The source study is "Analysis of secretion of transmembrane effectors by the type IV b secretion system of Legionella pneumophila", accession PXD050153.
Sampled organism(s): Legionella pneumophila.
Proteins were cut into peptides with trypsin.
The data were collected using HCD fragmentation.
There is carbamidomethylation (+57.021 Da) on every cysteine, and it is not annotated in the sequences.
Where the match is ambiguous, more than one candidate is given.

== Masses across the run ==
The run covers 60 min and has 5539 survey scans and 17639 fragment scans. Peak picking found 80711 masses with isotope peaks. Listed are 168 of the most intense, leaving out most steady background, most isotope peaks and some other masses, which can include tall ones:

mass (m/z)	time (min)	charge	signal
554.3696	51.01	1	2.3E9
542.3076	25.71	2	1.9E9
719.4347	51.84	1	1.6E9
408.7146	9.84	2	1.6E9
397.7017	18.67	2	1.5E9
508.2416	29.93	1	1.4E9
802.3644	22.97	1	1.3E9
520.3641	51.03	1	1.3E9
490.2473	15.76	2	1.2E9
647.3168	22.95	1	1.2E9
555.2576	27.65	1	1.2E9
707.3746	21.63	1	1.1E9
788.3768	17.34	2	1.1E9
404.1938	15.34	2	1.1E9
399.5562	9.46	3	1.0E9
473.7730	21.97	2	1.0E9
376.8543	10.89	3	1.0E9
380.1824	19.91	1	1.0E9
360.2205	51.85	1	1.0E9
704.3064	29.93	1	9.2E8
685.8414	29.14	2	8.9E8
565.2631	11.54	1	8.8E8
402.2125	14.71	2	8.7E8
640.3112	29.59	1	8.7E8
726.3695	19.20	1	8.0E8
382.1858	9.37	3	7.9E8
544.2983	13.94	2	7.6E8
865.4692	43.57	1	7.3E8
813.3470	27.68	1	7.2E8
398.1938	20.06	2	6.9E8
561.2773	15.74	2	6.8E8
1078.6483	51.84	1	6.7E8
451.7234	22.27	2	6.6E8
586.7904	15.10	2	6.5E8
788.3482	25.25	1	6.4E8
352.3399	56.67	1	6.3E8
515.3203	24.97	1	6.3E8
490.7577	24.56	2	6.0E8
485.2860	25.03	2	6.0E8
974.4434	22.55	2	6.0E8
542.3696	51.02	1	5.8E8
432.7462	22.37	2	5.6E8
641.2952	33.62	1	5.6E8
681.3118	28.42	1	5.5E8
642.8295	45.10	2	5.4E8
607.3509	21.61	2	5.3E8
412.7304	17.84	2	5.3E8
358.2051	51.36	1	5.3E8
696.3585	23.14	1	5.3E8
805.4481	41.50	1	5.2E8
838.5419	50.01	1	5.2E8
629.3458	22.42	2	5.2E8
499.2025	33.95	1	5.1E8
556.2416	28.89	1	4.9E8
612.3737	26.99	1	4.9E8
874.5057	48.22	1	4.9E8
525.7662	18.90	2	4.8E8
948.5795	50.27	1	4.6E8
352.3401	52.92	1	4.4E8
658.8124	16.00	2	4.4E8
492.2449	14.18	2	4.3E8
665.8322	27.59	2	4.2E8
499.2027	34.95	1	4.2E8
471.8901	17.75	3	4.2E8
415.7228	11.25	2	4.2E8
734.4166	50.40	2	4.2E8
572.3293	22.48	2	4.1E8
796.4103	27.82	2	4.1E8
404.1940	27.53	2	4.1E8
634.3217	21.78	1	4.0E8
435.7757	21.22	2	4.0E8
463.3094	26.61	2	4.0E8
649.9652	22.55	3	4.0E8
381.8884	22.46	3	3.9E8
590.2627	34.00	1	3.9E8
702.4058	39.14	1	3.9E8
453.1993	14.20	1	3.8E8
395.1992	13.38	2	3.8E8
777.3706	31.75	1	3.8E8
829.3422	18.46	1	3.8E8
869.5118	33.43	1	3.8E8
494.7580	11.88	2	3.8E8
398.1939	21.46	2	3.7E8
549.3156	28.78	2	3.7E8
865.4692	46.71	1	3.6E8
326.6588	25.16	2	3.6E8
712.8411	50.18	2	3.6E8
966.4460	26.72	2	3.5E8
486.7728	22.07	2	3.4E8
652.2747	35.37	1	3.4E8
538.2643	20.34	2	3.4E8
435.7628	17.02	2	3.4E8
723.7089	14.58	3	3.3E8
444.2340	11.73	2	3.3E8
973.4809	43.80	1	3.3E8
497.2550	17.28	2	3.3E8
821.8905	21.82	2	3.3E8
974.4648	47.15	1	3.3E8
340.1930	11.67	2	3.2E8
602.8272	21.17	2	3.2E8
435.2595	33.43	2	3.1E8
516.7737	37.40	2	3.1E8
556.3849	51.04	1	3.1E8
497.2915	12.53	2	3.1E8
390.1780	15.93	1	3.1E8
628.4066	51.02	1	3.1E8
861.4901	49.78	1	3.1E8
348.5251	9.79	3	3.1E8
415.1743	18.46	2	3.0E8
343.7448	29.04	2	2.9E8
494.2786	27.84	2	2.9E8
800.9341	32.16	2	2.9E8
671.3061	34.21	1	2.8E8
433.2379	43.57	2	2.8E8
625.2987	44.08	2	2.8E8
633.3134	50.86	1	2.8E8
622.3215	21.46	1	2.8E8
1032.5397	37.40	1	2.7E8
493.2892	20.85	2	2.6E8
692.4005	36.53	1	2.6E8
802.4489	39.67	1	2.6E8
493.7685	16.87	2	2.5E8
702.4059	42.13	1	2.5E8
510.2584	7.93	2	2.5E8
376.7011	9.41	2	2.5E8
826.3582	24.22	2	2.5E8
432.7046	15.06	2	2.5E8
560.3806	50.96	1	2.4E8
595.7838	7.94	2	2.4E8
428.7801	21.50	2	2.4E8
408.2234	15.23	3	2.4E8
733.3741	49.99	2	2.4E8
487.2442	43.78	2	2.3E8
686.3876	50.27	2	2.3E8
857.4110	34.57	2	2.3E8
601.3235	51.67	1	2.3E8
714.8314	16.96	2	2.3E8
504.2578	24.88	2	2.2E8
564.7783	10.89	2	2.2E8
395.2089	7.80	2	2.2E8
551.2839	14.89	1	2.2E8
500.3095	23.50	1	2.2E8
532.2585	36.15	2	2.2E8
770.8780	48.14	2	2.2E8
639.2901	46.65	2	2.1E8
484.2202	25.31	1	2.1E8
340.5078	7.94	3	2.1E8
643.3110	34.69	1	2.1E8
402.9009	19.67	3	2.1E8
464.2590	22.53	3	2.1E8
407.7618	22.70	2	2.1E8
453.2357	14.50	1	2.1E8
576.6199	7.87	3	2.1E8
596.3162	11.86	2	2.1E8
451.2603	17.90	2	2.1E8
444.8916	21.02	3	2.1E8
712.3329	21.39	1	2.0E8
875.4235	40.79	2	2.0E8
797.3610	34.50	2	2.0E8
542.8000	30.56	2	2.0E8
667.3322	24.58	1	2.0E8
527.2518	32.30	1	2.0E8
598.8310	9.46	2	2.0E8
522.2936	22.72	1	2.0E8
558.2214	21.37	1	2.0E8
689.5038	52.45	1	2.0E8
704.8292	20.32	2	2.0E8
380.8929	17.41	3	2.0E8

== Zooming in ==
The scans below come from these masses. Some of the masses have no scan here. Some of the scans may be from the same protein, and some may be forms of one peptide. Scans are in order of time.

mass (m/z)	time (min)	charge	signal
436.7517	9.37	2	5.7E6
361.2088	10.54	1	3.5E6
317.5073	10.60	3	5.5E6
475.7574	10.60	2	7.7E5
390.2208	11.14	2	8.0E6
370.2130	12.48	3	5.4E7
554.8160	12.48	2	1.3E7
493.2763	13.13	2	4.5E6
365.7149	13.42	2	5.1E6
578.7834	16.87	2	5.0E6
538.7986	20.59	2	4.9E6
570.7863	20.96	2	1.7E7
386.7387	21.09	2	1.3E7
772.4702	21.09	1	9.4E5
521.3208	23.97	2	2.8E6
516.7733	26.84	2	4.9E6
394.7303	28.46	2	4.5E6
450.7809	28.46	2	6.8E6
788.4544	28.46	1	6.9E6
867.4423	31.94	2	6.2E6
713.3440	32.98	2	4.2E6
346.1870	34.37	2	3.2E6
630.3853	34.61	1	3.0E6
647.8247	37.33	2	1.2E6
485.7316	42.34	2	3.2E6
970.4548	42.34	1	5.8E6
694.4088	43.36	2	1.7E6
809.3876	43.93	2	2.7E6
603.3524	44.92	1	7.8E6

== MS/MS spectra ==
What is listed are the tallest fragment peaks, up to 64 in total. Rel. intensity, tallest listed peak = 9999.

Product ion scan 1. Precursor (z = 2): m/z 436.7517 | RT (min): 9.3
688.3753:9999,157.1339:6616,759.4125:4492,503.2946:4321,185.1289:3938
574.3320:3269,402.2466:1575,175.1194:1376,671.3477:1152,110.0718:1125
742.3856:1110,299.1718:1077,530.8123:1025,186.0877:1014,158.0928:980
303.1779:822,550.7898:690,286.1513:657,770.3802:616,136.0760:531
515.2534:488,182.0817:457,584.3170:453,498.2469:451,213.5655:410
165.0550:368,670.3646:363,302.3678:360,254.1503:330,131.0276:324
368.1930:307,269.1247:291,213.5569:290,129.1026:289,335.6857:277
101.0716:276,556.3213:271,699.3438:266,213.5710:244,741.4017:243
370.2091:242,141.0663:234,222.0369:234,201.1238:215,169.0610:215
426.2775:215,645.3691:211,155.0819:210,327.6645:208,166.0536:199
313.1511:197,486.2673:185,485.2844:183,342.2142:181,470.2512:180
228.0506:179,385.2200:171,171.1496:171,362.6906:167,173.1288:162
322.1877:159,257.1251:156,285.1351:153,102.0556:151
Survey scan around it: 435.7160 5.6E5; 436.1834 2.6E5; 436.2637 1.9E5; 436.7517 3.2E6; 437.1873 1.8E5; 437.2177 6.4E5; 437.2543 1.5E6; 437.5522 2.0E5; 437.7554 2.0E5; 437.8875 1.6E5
Best hit: LANATVQR
Estimated probability: 99%
Identified fragments: {"immonium Q": 101.07, "a2": 157.13, "y1-NH3": 158.09, "int TV-CO": 173.13, "y1": 175.12, "b2": 185.13, "int AN": 186.09, "int TV": 201.12, "int ANA": 257.13, "y2-NH3": 286.15, "b3": 299.17, "y2": 303.18, "y6-H2O++": 335.69, "a4": 342.21, "b4": 370.21, "y3-NH3": 385.22, "y3": 402.25, "y4-H2O": 485.28, "y4-NH3": 486.27, "y4": 503.29, "y5-H2O": 556.32, "y5": 574.33, "y6-H2O": 670.36, "y6-NH3": 671.35, "y6": 688.38, "y7-H2O": 741.40, "y7-NH3": 742.39, "y7": 759.41}

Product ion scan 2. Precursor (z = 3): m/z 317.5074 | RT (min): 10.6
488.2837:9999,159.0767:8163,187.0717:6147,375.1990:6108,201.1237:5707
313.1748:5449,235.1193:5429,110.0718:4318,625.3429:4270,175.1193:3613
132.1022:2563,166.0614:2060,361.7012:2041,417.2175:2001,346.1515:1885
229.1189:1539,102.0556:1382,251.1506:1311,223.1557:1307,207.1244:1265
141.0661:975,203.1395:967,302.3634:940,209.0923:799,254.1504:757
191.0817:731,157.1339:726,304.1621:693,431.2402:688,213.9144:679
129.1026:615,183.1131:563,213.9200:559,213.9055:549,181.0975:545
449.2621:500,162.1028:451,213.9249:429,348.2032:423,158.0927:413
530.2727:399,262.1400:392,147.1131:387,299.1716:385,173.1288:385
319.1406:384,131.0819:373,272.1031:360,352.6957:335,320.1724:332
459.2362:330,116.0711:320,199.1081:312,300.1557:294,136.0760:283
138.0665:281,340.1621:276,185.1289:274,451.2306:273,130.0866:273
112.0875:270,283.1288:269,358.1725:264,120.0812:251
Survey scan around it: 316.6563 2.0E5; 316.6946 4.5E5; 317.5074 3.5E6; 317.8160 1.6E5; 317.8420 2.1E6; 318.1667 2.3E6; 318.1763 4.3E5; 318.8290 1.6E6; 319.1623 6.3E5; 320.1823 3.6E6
Best hit: VEPHLAER
Estimated probability: 99%
Identified fragments: {"immonium E": 102.06, "immonium H": 110.07, "immonium R-NH3": 112.09, "int LA-CO": 157.13, "y1-NH3": 158.09, "y1": 175.12, "int LA": 185.13, "a2": 201.12, "int PH-CO": 207.12, "int HL-CO": 223.16, "b2": 229.12, "int PH": 235.12, "int HL": 251.15, "y2": 304.16, "y5++": 313.17, "int PHL": 348.20, "y6-H2O++": 352.70, "y3-NH3": 358.17, "y6++": 361.70, "y3": 375.20, "y7-H2O++": 417.22, "int HLAE": 451.23, "y4": 488.28, "y5": 625.34}

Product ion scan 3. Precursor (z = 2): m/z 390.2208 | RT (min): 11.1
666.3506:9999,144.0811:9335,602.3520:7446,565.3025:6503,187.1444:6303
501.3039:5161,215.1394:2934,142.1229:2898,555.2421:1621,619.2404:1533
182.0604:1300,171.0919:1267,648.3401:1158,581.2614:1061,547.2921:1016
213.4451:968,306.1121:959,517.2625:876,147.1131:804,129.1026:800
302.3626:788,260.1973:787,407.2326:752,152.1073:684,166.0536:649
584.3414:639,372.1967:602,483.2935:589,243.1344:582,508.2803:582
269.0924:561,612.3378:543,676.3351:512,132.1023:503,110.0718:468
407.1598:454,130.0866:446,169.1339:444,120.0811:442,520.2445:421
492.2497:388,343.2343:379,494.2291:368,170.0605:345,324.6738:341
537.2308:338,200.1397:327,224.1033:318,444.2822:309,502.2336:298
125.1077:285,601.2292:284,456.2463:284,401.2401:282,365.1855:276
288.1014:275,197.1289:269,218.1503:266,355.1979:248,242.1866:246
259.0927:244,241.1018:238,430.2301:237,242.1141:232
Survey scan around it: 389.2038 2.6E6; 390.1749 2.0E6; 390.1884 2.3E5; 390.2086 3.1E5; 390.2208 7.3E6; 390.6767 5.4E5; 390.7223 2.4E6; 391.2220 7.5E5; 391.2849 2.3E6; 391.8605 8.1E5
Best hit: ITGTM[Oxidation]LK
Estimated probability: 99%
Identified fragments: {"y1-H2O": 129.10, "y1-NH3": 130.09, "y1": 147.11, "a2": 187.14, "b2-H2O": 197.13, "b2": 215.14, "y2-H2O": 242.19, "y2": 260.20, "int GTM[Oxidation]-H2O": 288.10, "int GTM[Oxidation]": 306.11, "y6-H2O++": 324.67, "y3-CH4SO": 343.23, "b4-H2O": 355.20, "int TGTM[Oxidation]": 407.16, "y3": 407.23, "y4-CH4SO": 444.28, "b5-CH4SO": 456.25, "a5": 492.25, "y5-CH4SO": 501.30, "b5-H2O": 502.23, "y4": 508.28, "b5": 520.24, "y5-H2O": 547.29, "y5": 565.30, "y6-CH4SO": 602.35, "y6-H2O": 648.34, "y6": 666.35}

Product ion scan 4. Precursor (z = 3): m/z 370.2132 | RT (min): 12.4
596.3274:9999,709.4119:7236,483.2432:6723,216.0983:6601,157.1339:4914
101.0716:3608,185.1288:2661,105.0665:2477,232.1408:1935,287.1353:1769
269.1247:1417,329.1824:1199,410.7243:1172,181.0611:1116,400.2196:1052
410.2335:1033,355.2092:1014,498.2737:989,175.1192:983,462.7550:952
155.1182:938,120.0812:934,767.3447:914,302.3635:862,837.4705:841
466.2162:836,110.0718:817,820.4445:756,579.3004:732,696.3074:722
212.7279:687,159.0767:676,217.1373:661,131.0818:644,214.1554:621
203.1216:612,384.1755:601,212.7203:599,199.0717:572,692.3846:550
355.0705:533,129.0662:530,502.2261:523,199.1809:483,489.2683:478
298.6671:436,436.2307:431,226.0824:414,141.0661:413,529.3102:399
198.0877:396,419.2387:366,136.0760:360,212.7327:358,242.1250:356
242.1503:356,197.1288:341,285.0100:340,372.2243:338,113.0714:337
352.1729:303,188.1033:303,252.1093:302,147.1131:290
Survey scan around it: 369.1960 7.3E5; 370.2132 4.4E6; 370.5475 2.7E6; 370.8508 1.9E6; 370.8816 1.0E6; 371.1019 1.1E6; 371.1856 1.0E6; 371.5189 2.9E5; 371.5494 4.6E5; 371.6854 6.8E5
Best hit: IASQIINHGR
Estimated probability: 99%
Identified fragments: {"immonium Q": 101.07, "immonium H": 110.07, "int AS-CO": 131.08, "int AS-H2O": 141.07, "a2": 157.13, "int AS": 159.08, "y1": 175.12, "b2": 185.13, "int SQ-CO": 188.10, "int SQ-H2O": 198.09, "int QI-CO": 214.16, "int SQ": 216.10, "y2": 232.14, "y4++": 242.13, "int QI": 242.15, "int NH": 252.11, "int ASQ-H2O": 269.12, "int ASQ": 287.14, "y5++": 298.67, "int SQI": 329.18, "y3-NH3": 352.17, "y6++": 355.21, "a4": 372.22, "b4": 400.22, "y7-NH3++": 410.72, "y7++": 419.24, "y8++": 462.76, "y4-NH3": 466.22, "y4": 483.24, "y9-H2O++": 489.27, "y9++": 498.27, "y5-NH3": 579.30, "y5": 596.33, "y6-NH3": 692.38, "y6": 709.41, "y7-NH3": 820.44, "y7": 837.47}

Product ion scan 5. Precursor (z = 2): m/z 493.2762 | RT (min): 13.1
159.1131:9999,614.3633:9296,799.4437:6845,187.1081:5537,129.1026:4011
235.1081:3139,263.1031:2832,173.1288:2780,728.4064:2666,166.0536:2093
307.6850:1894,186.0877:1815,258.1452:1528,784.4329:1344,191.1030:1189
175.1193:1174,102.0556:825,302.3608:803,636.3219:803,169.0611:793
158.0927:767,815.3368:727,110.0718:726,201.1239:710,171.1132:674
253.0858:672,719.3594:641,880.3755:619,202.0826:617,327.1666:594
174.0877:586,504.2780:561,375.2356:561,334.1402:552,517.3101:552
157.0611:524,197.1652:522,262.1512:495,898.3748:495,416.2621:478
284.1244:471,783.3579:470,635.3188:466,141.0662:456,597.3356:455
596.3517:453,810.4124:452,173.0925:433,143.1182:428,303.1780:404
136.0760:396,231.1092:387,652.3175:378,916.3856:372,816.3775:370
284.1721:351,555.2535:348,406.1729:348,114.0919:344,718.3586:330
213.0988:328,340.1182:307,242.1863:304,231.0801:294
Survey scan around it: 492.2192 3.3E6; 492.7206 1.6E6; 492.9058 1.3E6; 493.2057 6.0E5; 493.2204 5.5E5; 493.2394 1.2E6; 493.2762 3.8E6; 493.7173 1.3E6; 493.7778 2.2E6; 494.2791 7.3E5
Best hit: SVANPTLQR
Estimated probability: 99%
Identified fragments: {"int VA-CO": 143.12, "y1-NH3": 158.09, "a2": 159.11, "int VA": 171.11, "y1": 175.12, "int AN": 186.09, "b2": 187.11, "b3": 258.15, "y2": 303.18, "y5++": 307.69, "y3": 416.26, "y4": 517.31, "y5-H2O": 596.35, "y5-NH3": 597.34, "y5": 614.36, "y6": 728.41, "y7": 799.44}

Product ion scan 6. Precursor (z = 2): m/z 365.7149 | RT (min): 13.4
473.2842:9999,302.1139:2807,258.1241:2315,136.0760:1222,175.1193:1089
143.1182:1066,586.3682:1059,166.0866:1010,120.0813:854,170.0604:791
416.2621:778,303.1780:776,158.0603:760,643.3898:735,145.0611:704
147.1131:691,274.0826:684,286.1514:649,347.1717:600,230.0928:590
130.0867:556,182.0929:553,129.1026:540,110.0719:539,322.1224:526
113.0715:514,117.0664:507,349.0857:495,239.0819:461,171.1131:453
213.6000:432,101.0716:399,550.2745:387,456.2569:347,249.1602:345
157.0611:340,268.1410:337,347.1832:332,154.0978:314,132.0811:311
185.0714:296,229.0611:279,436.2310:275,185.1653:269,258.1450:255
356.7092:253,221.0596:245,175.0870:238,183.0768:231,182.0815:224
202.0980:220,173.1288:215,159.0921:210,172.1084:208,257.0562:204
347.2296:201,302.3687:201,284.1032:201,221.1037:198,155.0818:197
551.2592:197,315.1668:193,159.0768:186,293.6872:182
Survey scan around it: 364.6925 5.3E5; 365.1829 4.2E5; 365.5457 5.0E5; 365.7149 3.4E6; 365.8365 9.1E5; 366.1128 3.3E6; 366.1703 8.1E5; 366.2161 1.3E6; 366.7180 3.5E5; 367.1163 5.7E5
Best hit: SGIGIQR
Estimated probability: 99%
Identified fragments: {"immonium Q": 101.07, "a2": 117.07, "int GI-CO": 143.12, "b2": 145.06, "int GI": 171.11, "y1": 175.12, "b3": 258.15, "y2-NH3": 286.15, "y5++": 293.69, "y2": 303.18, "b4": 315.17, "prec-H2O++": 356.71, "y3": 416.26, "y4-NH3": 456.26, "y4": 473.28, "y5": 586.37, "y6": 643.39}

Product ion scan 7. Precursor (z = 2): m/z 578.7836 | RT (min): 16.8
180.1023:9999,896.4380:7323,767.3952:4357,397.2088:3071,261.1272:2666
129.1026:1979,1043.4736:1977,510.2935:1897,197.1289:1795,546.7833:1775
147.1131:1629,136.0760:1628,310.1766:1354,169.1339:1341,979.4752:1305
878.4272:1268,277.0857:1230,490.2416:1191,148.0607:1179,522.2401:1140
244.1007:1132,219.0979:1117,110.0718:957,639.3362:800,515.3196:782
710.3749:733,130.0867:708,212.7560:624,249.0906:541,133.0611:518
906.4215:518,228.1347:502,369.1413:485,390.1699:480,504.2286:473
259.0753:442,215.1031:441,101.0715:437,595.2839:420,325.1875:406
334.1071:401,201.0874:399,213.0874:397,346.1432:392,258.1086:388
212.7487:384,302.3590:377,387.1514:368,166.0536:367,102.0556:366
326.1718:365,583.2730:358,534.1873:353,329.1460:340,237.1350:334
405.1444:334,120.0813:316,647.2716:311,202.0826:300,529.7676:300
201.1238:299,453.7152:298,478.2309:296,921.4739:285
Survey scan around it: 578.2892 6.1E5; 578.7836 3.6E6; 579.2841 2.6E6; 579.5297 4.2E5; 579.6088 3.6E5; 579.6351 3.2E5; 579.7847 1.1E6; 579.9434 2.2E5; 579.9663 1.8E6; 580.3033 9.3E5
Best hit: IM[Oxidation]EGAEISYK
Estimated probability: 99%
Identified fragments: {"immonium E": 102.06, "y1-H2O": 129.10, "y1-NH3": 130.09, "immonium Y": 136.08, "y1": 147.11, "b2-CH4SO": 197.13, "int AE": 201.09, "int IS": 201.12, "int M[Oxidation]E-CO": 249.09, "int EGA": 258.11, "int M[Oxidation]E-H2O": 259.08, "b2": 261.13, "int M[Oxidation]E": 277.09, "y2": 310.18, "b3-CH4SO": 326.17, "int M[Oxidation]EG": 334.11, "int EGAE": 387.15, "b3": 390.17, "y3": 397.21, "int M[Oxidation]EGA": 405.14, "y9-CH4SO++": 490.24, "y4": 510.29, "y9++": 522.24, "prec-CH4SO++": 546.78, "b6-CH4SO": 583.27, "y5": 639.34, "b6": 647.27, "y6": 710.37, "y7": 767.40, "y8-H2O": 878.43, "y8": 896.44, "y9-CH4SO": 979.48, "y9": 1043.47}

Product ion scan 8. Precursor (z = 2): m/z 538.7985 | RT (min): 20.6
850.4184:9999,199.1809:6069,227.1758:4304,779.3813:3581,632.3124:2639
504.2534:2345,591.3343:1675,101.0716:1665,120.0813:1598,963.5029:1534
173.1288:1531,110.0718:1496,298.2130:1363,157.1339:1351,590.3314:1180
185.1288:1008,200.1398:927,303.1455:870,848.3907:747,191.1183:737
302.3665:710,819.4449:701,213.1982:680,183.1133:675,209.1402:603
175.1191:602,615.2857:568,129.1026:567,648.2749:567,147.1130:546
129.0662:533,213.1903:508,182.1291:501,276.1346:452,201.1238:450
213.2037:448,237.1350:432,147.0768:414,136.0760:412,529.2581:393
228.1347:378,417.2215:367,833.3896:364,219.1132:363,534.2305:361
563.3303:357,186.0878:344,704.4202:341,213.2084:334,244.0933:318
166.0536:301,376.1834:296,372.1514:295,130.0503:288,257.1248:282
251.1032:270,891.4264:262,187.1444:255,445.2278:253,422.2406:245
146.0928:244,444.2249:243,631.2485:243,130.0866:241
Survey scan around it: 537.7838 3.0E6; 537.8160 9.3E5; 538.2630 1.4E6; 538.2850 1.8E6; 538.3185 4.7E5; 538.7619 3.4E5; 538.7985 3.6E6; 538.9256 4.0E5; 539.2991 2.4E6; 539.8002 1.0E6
Best hit: ILAFQSNQR
Estimated probability: 99%
Identified fragments: {"immonium Q": 101.07, "immonium F": 120.08, "int LA-CO": 157.13, "y1": 175.12, "int LA": 185.13, "int AF-CO": 191.12, "a2": 199.18, "int AF": 219.11, "b2": 227.18, "int FQ": 276.13, "b3": 298.21, "y3": 417.22, "y4": 504.25, "y5-NH3": 615.29, "y5": 632.31, "y6": 779.38, "y7-NH3": 833.39, "y7": 850.42, "y8": 963.50}

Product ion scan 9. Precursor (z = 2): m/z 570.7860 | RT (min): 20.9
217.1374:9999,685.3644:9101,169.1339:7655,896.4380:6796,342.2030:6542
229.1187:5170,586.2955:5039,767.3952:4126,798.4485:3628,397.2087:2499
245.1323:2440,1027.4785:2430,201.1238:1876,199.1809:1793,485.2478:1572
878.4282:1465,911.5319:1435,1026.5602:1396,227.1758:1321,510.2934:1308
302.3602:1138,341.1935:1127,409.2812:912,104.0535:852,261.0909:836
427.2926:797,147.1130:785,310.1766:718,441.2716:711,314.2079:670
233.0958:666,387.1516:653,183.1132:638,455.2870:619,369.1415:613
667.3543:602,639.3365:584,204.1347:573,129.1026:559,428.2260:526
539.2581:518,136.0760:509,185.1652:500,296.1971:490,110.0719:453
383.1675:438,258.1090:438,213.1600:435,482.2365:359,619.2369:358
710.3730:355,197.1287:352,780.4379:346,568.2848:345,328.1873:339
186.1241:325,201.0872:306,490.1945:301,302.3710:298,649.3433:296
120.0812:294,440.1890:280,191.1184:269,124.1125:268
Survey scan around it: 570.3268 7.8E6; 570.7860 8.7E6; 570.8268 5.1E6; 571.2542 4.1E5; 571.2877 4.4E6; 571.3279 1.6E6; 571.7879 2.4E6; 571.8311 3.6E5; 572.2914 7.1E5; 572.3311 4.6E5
Against scan 7, this peptide measures about 16.00 Da lighter. Recurring here: scan 7's y1, y2, y3, y4, y5, y6, y7 and y8. Moved by the same mass: that scan's b2 to 245.13, y9 to 1027.48.
Best hit: IMEGAEISYK
Estimated probability: 99%
Identified fragments: {"immonium M": 104.05, "y1-H2O": 129.10, "immonium Y": 136.08, "y1": 147.11, "a2": 217.14, "b2": 245.13, "int EGA": 258.11, "y2": 310.18, "int EGAE": 387.15, "y3": 397.21, "y4": 510.29, "y5": 639.34, "y6": 710.37, "y7": 767.40, "y8-H2O": 878.43, "y8": 896.44, "y9": 1027.48}

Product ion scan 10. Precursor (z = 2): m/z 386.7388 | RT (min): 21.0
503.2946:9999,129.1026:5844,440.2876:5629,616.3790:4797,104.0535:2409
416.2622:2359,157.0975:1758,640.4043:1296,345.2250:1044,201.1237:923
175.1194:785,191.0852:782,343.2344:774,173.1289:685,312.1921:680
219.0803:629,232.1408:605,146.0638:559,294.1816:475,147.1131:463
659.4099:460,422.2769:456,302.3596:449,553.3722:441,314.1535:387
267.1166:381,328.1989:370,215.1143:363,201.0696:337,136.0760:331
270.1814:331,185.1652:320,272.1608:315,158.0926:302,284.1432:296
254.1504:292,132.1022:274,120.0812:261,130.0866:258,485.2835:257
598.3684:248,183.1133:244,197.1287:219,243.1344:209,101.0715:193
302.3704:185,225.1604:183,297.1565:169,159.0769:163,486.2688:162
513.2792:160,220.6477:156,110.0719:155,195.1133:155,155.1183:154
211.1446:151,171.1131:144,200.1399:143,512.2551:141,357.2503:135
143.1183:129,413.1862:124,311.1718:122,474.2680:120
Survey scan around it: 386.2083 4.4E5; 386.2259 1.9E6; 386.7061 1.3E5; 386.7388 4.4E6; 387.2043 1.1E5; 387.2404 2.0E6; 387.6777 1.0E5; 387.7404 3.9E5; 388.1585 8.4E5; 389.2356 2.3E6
Best hit: GVISALGR
Estimated probability: 99%
Identified fragments: {"a2": 129.10, "int LG-CO": 143.12, "b2": 157.10, "y1-NH3": 158.09, "int SA": 159.08, "int LG": 171.11, "int IS-CO": 173.13, "y1": 175.12, "int IS-H2O": 183.11, "int IS": 201.12, "y2-NH3": 215.11, "y2": 232.14, "int ISA-H2O": 254.15, "b3": 270.18, "int ISA": 272.16, "y3-NH3": 328.20, "y3": 345.23, "y4": 416.26, "y5-H2O": 485.28, "y5-NH3": 486.27, "y5": 503.29, "y6-H2O": 598.37, "y6": 616.38}

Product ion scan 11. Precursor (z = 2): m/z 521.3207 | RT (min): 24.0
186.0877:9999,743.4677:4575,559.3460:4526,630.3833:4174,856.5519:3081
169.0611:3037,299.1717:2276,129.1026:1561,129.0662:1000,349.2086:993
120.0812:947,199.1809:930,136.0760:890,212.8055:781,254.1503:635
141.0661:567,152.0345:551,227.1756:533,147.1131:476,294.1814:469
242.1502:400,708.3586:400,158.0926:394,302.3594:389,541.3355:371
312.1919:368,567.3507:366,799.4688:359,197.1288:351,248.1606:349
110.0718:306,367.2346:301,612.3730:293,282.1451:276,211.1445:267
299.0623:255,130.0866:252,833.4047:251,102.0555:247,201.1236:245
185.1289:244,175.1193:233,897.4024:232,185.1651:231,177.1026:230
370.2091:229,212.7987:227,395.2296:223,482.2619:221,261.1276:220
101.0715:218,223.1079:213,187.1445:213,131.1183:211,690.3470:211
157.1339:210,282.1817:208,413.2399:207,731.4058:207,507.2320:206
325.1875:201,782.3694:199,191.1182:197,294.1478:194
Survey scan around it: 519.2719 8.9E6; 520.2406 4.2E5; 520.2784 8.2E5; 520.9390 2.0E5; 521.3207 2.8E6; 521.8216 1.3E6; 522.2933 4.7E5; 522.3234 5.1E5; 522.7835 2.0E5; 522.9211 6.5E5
Best hit: GQIIAPLTTK
Estimated probability: 99%
Identified fragments: {"immonium Q": 101.07, "y1-H2O": 129.10, "y1-NH3": 130.09, "y1": 147.11, "int IA-CO": 157.13, "a2": 158.09, "b2-NH3": 169.06, "int IA": 185.13, "b2": 186.09, "int II-CO": 199.18, "int PL": 211.14, "int II": 227.18, "int QI": 242.15, "y2": 248.16, "b3-NH3": 282.15, "int IAP": 282.18, "int PLT-H2O": 294.18, "b3": 299.17, "int PLT": 312.19, "y3": 349.21, "b4-NH3": 395.23, "int PLTT": 413.24, "y5-H2O": 541.34, "y5": 559.35, "y6-H2O": 612.37, "y6": 630.38, "y7": 743.47, "y8": 856.55}

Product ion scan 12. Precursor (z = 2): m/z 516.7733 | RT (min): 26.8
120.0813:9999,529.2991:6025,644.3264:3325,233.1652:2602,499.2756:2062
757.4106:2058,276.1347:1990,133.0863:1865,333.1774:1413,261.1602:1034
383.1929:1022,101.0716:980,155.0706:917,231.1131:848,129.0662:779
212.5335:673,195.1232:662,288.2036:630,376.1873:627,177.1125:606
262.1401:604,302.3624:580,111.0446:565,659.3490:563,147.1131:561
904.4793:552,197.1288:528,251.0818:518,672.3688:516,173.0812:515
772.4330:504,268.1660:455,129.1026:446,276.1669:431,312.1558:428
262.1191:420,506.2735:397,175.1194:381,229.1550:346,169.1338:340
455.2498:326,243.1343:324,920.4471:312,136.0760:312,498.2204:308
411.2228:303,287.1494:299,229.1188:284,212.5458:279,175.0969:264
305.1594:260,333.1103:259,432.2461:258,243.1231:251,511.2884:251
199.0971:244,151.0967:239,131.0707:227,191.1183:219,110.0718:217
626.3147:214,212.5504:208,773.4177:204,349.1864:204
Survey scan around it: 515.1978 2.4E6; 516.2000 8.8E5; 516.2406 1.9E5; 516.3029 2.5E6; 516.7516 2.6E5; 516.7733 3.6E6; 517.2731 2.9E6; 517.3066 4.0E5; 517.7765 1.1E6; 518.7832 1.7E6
Best hit: GAFLDPVADK
Estimated probability: 99%
Identified fragments: {"a2": 101.07, "immonium F": 120.08, "b2": 129.07, "y1-H2O": 129.10, "y1": 147.11, "int PV-CO": 169.13, "int PV": 197.13, "int LD": 229.12, "int FL-CO": 233.17, "int FL": 261.16, "y2": 262.14, "int PVA": 268.17, "b3": 276.13, "int DPV": 312.16, "y3": 333.18, "int FLD": 376.19, "int DPVA": 383.19, "y4": 432.25, "y5-H2O": 511.29, "y5": 529.30, "y6-H2O": 626.31, "y6": 644.33, "y7": 757.41, "y8": 904.48}

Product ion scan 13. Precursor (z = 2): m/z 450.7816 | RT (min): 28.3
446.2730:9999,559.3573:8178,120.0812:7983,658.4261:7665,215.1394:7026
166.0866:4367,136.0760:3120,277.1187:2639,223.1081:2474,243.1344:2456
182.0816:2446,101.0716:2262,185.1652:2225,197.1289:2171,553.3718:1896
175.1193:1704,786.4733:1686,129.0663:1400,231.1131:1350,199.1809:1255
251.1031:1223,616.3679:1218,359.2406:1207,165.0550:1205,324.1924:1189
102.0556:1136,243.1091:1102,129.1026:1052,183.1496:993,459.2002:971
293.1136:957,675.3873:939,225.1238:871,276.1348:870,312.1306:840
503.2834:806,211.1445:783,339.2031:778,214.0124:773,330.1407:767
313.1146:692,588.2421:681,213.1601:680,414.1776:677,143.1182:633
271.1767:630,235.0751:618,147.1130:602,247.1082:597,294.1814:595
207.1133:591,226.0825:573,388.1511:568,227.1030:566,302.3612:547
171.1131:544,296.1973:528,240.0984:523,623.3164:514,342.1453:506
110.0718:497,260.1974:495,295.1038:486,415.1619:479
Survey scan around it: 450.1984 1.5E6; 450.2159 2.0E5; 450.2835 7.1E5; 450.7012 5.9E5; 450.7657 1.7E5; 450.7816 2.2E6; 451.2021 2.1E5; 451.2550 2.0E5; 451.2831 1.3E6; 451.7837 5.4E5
Best hit: EIVISALR
Estimated probability: 99%
Identified fragments: {"a1": 102.06, "y1": 175.12, "a2": 215.14, "b2-H2O": 225.12, "b2": 243.13, "y2-NH3": 271.18, "b3-H2O": 324.19, "y3": 359.24, "y4": 446.27, "y5": 559.36, "y6": 658.43}

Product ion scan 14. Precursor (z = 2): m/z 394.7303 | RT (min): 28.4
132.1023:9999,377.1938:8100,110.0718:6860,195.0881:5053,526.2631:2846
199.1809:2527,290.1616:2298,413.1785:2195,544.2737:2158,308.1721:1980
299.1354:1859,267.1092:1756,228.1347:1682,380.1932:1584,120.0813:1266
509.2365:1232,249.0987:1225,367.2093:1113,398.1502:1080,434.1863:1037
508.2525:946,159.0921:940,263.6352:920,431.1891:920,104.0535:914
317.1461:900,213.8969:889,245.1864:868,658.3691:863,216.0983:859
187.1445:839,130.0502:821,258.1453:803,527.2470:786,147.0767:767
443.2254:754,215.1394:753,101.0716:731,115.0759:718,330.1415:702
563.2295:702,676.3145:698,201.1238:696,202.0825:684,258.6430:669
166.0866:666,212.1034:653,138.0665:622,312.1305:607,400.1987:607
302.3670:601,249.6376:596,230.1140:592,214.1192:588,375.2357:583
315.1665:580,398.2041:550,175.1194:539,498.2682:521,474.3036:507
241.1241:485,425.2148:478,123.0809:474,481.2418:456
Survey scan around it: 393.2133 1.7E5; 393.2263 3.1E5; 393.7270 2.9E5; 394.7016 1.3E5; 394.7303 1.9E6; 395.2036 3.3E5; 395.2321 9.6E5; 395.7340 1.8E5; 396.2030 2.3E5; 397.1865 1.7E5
Best hit: INSQTLL
Estimated probability: 95%
Identified fragments: {"immonium Q": 101.07, "y1": 132.10, "b2": 228.13, "y2": 245.19, "int SQT-H2O": 299.14, "int NSQ-H2O": 312.13, "b3": 315.17, "int SQT": 317.15, "int NSQ": 330.14, "b4-H2O": 425.21, "int NSQT": 431.19, "b4": 443.23, "b5-H2O": 526.26, "b5-NH3": 527.25, "b5": 544.27}

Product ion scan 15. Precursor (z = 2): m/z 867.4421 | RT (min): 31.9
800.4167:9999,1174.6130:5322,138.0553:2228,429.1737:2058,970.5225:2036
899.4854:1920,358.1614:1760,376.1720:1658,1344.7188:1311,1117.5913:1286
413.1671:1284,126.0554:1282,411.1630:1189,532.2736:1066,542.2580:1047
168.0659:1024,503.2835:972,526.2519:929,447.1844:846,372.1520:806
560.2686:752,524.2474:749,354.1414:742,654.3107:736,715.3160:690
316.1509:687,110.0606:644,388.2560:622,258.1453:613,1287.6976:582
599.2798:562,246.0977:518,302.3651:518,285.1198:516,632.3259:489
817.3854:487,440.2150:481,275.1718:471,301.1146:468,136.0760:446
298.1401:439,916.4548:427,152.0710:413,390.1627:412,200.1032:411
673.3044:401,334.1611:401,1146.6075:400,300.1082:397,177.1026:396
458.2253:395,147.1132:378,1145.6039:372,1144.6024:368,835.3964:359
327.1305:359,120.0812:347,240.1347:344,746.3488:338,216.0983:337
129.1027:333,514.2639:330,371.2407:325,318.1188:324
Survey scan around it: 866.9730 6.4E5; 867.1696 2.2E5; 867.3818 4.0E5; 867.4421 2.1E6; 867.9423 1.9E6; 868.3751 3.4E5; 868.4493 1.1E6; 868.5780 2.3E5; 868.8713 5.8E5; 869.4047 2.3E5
Best hit: SGSSAGIGFAVPAEDIQK
Estimated probability: 99%
Identified fragments: {"immonium F": 120.08, "y1-H2O": 129.10, "y1": 147.11, "int SAG": 216.10, "y2-NH3": 258.15, "y2": 275.17, "int PAE": 298.14, "b4-H2O": 301.11, "int EDI": 358.16, "b5-H2O": 372.15, "y3": 388.26, "b5": 390.16, "int PAED": 413.17, "b6-H2O": 429.17, "b6": 447.18, "y4": 503.28, "int PAEDI": 526.25, "a7": 532.27, "b7-H2O": 542.26, "b7": 560.27, "b8-H2O": 599.28, "y5": 632.33, "int PAEDIQ": 654.31, "b9-H2O": 746.35, "y7": 800.42, "b10-H2O": 817.39, "b10": 835.40, "y8": 899.49, "b11-H2O": 916.45, "y9": 970.52, "y10": 1117.59, "y11": 1174.61, "y12": 1287.70, "y13": 1344.72}

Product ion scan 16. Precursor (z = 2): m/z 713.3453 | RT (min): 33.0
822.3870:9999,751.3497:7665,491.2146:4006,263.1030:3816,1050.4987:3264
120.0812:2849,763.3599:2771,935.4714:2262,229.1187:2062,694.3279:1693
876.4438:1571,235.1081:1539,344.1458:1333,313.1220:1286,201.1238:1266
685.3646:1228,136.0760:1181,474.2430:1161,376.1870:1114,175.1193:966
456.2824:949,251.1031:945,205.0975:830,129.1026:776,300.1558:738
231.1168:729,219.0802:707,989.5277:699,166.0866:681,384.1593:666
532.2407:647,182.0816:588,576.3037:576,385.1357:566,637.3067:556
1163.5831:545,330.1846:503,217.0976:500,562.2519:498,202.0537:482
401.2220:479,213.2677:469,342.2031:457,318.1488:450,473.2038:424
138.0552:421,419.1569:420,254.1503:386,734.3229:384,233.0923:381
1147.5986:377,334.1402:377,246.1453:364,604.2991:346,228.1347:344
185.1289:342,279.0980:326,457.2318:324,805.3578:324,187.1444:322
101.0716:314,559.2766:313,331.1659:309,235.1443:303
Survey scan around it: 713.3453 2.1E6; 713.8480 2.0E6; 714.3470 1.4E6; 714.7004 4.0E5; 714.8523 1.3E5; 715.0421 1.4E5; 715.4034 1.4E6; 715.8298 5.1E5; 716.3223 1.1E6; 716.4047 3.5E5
Best hit: FDIDIAGGYGQNR
Estimated probability: 99%
Identified fragments: {"immonium Q": 101.07, "immonium F": 120.08, "immonium Y": 136.08, "y1": 175.12, "int IA": 185.13, "int DI-CO": 201.12, "int DI": 229.12, "a2": 235.11, "b2": 263.10, "int DIA": 300.16, "int IDI": 342.20, "int DID": 344.15, "b3": 376.19, "int DIDI": 457.23, "b4-H2O": 473.20, "y4": 474.24, "b4": 491.21, "a5": 576.30, "b5": 604.30, "y5": 637.31, "y6": 694.33, "y7-NH3": 734.32, "y7": 751.35, "y8-NH3": 805.36, "y8": 822.39, "y9": 935.47, "y10": 1050.50, "y11": 1163.58}

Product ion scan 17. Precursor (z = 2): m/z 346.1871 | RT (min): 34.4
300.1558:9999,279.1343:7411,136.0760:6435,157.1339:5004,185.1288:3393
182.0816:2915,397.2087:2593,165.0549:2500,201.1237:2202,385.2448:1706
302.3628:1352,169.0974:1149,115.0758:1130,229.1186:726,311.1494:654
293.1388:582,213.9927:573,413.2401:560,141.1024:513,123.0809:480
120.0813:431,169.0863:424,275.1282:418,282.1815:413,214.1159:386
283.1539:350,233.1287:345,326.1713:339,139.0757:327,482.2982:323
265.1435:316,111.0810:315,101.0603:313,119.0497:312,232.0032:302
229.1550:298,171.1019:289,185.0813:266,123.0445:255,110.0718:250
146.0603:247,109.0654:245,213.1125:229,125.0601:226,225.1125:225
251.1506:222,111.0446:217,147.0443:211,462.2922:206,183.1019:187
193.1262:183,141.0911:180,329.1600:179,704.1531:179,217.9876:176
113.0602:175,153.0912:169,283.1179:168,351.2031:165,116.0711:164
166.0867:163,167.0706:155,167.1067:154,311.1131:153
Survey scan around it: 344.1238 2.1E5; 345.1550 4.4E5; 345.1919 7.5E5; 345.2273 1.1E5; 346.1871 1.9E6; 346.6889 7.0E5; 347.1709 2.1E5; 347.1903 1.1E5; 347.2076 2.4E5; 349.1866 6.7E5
Best hit: no peptide assigned

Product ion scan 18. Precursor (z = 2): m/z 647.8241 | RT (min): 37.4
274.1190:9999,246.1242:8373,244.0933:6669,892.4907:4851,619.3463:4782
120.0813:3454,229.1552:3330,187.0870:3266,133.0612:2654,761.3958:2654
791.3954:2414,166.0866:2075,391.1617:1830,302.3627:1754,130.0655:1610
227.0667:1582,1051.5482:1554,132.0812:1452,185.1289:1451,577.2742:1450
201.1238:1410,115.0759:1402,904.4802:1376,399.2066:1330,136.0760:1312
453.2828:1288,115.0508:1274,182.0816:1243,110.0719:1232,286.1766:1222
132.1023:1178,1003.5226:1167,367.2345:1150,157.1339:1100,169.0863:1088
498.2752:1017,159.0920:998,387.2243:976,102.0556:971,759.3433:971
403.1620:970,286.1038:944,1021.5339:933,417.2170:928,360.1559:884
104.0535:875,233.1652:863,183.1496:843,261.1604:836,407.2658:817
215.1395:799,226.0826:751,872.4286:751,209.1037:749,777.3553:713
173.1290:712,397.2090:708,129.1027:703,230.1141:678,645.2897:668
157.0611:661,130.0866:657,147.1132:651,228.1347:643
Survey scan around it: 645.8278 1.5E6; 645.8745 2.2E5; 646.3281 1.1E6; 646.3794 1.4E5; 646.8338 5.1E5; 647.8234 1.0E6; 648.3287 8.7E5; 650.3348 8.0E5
Best hit: DQFLGDPDFIK
Estimated probability: 99%
Identified fragments: {"immonium F": 120.08, "y1-H2O": 129.10, "y1-NH3": 130.09, "y1": 147.11, "b2-H2O": 226.08, "b2-NH3": 227.07, "b2": 244.09, "int PDF": 360.16, "b3": 391.16, "y3": 407.27, "y5": 619.35, "y7": 791.40, "y8": 904.48, "y9": 1051.55}

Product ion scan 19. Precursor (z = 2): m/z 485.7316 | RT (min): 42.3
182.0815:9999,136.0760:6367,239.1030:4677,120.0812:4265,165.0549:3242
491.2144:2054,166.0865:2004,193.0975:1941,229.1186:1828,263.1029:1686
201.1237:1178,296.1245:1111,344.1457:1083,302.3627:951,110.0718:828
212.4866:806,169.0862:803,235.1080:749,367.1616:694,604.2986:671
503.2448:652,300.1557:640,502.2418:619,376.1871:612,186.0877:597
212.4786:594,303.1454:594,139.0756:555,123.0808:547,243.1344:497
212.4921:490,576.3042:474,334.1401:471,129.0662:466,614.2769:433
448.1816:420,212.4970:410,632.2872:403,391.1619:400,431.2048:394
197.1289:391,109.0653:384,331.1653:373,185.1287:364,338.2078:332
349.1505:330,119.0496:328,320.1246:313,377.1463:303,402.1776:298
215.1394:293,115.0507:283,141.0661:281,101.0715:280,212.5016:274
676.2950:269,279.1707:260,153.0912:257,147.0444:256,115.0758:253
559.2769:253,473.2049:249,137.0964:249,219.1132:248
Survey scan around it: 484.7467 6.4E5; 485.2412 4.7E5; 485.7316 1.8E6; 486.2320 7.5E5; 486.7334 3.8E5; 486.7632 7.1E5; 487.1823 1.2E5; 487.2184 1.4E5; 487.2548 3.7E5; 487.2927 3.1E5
Relative to scan 16, the neutral mass is about 455.23 Da lighter. Shared peaks include scan 16's b2, b3, b4 and b5. Moved by the same mass: that scan's y5 to 182.08 (y1 here), y6 to 239.10 (y2 here), y7 to 296.12 (y3 here), y8 to 367.16 (y4 here).
Best hit: FDIDIAGGY
Estimated probability: 99%
Identified fragments: {"int AG-CO": 101.07, "int GG": 115.05, "immonium F": 120.08, "int AG": 129.07, "immonium Y": 136.08, "y1": 182.08, "int IA": 185.13, "int AGG": 186.09, "int DI-CO": 201.12, "int DI": 229.12, "a2": 235.11, "y2": 239.10, "b2": 263.10, "y3": 296.12, "int DIA": 300.16, "int DID": 344.15, "y4-H2O": 349.15, "y4": 367.16, "b3": 376.19, "b4-H2O": 473.20, "b4": 491.21, "a5": 576.30, "b5": 604.30}

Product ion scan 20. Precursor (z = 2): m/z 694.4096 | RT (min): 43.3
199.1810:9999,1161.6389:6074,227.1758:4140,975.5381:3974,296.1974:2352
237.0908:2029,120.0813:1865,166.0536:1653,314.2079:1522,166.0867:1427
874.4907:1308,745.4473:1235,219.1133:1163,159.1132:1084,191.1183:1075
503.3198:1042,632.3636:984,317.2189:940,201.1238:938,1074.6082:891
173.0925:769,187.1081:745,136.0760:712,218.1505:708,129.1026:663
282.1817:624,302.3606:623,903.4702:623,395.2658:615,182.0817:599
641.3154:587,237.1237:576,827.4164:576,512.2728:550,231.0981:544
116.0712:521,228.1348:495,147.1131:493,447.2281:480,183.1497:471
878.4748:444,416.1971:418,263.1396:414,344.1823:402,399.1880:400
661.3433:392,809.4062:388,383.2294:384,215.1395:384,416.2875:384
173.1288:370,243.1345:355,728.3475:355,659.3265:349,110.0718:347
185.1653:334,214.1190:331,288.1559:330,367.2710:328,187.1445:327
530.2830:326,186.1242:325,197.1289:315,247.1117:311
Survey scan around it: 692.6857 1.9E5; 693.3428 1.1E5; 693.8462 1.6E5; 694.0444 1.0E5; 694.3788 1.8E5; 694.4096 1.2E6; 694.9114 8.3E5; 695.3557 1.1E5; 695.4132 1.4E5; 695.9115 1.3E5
Best hit: IISVTEIESVVAK
Estimated probability: 99%
Identified fragments: {"y1-H2O": 129.10, "y1": 147.11, "int SV-CO": 159.11, "int SV": 187.11, "a2": 199.18, "y2-NH3": 201.12, "int EI-CO": 215.14, "y2": 218.15, "b2": 227.18, "int TE": 231.10, "int EI": 243.13, "int SVT": 288.16, "b3-H2O": 296.20, "b3": 314.21, "y3": 317.22, "int TEI": 344.18, "b4-H2O": 395.27, "y4": 416.29, "y5": 503.32, "y6": 632.36, "y7": 745.45, "y8": 874.49, "y9": 975.54, "y10": 1074.61, "y11": 1161.64}

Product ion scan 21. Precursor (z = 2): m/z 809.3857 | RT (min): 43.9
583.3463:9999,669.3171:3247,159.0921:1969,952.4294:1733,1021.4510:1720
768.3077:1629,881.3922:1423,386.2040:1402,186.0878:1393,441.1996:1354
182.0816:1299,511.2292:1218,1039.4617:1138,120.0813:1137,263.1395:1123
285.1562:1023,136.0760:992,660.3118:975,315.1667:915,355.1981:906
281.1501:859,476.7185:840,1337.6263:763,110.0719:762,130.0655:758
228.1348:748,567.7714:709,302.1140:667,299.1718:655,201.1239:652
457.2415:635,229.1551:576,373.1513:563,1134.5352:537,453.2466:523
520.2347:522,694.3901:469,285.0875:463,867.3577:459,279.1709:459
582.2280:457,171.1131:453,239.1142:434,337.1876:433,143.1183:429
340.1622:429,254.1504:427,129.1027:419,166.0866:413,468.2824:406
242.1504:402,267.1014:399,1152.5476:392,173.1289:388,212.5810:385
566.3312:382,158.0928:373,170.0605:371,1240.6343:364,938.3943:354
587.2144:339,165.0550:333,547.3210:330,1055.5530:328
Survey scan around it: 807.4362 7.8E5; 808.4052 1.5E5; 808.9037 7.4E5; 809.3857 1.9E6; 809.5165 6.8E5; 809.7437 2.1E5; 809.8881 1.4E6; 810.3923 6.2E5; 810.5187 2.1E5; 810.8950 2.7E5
Best hit: HTNDNWLASINAVY
Estimated probability: 99%
Identified fragments: {"immonium H": 110.07, "immonium Y": 136.08, "int AV-CO": 143.12, "int NA-CO": 158.09, "immonium W": 159.09, "int AV": 171.11, "int SI-CO": 173.13, "y1": 182.08, "int NA": 186.09, "int SI": 201.12, "int IN": 228.13, "b2": 239.11, "y2-H2O": 263.14, "y2": 281.15, "int NAV": 285.16, "int INA": 299.17, "int SIN": 315.17, "int ASIN": 386.20, "b7++": 441.20, "b8++": 476.72, "b9-H2O++": 511.23, "b9++": 520.23, "b10-H2O++": 567.77, "b5": 582.23, "b12-H2O++": 660.31, "b12++": 669.32, "b6": 768.31, "b7": 881.39, "b8": 952.43, "b9-H2O": 1021.45, "b9": 1039.46, "b10-H2O": 1134.54, "b10": 1152.55, "b12": 1337.63}

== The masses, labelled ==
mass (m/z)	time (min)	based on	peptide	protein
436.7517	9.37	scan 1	LANATVQR	Trypsin-like peptidase domain-containing protein (A0A2S8CCL6)
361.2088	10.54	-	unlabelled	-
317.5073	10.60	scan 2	VEPHLAER	Trypsin-like peptidase domain-containing protein (A0A2S8CCL6)
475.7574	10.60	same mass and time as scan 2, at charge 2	VEPHLAER	Trypsin-like peptidase domain-containing protein (A0A2S8CCL6)
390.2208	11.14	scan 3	ITGTM[Oxidation]LK	Uncharacterized protein (A0A130M4J2)
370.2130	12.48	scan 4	IASQIINHGR	Trypsin-like peptidase domain-containing protein (A0A2S8CCL6)
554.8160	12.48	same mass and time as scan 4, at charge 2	IASQIINHGR	Trypsin-like peptidase domain-containing protein (A0A2S8CCL6)
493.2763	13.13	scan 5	SVANPTLQR	qcrB
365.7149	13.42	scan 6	SGIGIQR	Trypsin-like peptidase domain-containing protein (A0A2S8CCL6)
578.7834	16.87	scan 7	IM[Oxidation]EGAEISYK	Autotransporter outer membrane beta-barrel domain-containing protein (A0AAN5PZF5)
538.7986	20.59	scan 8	ILAFQSNQR	Autotransporter outer membrane beta-barrel domain-containing protein (A0AAN5PZF5)
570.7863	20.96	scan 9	IMEGAEISYK	Autotransporter outer membrane beta-barrel domain-containing protein (A0AAN5PZF5)
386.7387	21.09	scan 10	GVISALGR	Trypsin-like peptidase domain-containing protein (A0A2S8CCL6)
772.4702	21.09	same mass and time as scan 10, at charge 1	GVISALGR	Trypsin-like peptidase domain-containing protein (A0A2S8CCL6)
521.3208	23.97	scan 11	GQIIAPLTTK	Autotransporter outer membrane beta-barrel domain-containing protein (A0AAN5PZF5)
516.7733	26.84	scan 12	GAFLDPVADK	pgsA
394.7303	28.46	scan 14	INSQTLL	Autotransporter outer membrane beta-barrel domain-containing protein (A0AAN5PZF5)
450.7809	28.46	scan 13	EIVISALR	pgsA
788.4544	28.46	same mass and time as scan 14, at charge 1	INSQTLL	Autotransporter outer membrane beta-barrel domain-containing protein (A0AAN5PZF5)
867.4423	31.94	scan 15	SGSSAGIGFAVPAEDIQK	Trypsin-like peptidase domain-containing protein (A0A2S8CCL6)
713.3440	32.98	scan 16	FDIDIAGGYGQNR	Autotransporter outer membrane beta-barrel domain-containing protein (A0AAN5PZF5)
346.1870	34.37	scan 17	unlabelled	-
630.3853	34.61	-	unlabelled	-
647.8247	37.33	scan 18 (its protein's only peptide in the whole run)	DQFLGDPDFIK	ggt (rests on one peptide)
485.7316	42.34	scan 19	FDIDIAGGY	Autotransporter outer membrane beta-barrel domain-containing protein (A0AAN5PZF5)
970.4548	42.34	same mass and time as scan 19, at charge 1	FDIDIAGGY	Autotransporter outer membrane beta-barrel domain-containing protein (A0AAN5PZF5)
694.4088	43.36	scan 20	IISVTEIESVVAK	ATP binding protease component ClpA (Q5ZXB4)
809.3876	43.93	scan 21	HTNDNWLASINAVY	Autotransporter outer membrane beta-barrel domain-containing protein (A0AAN5PZF5)
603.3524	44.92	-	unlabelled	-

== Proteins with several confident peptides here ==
- Scans 1, 2, 4, 6, 10 and 15: 6 peptides of Trypsin-like peptidase domain-containing protein (JBK99_10065, A0A2S8CCL6). These scans cover residues 57-64, 174-181, 228-255 and 259-273 of its 363 residues.
- Scans 7, 8, 9, 11, 14, 16, 19 and 21: 7 peptides of Autotransporter outer membrane beta-barrel domain-containing protein (JBK99_00990, A0AAN5PZF5). These scans cover residues 142-161, 173-186, 212-230 and 234-243 of its 329 residues.
- Scans 12 and 13: 2 peptides of CDP-diacylglycerol--glycerol-3-phosphate 3-phosphatidyltransferase (pgsA, A0AAN5T222). These scans cover residues 65-74 and 104-111 of its 187 residues.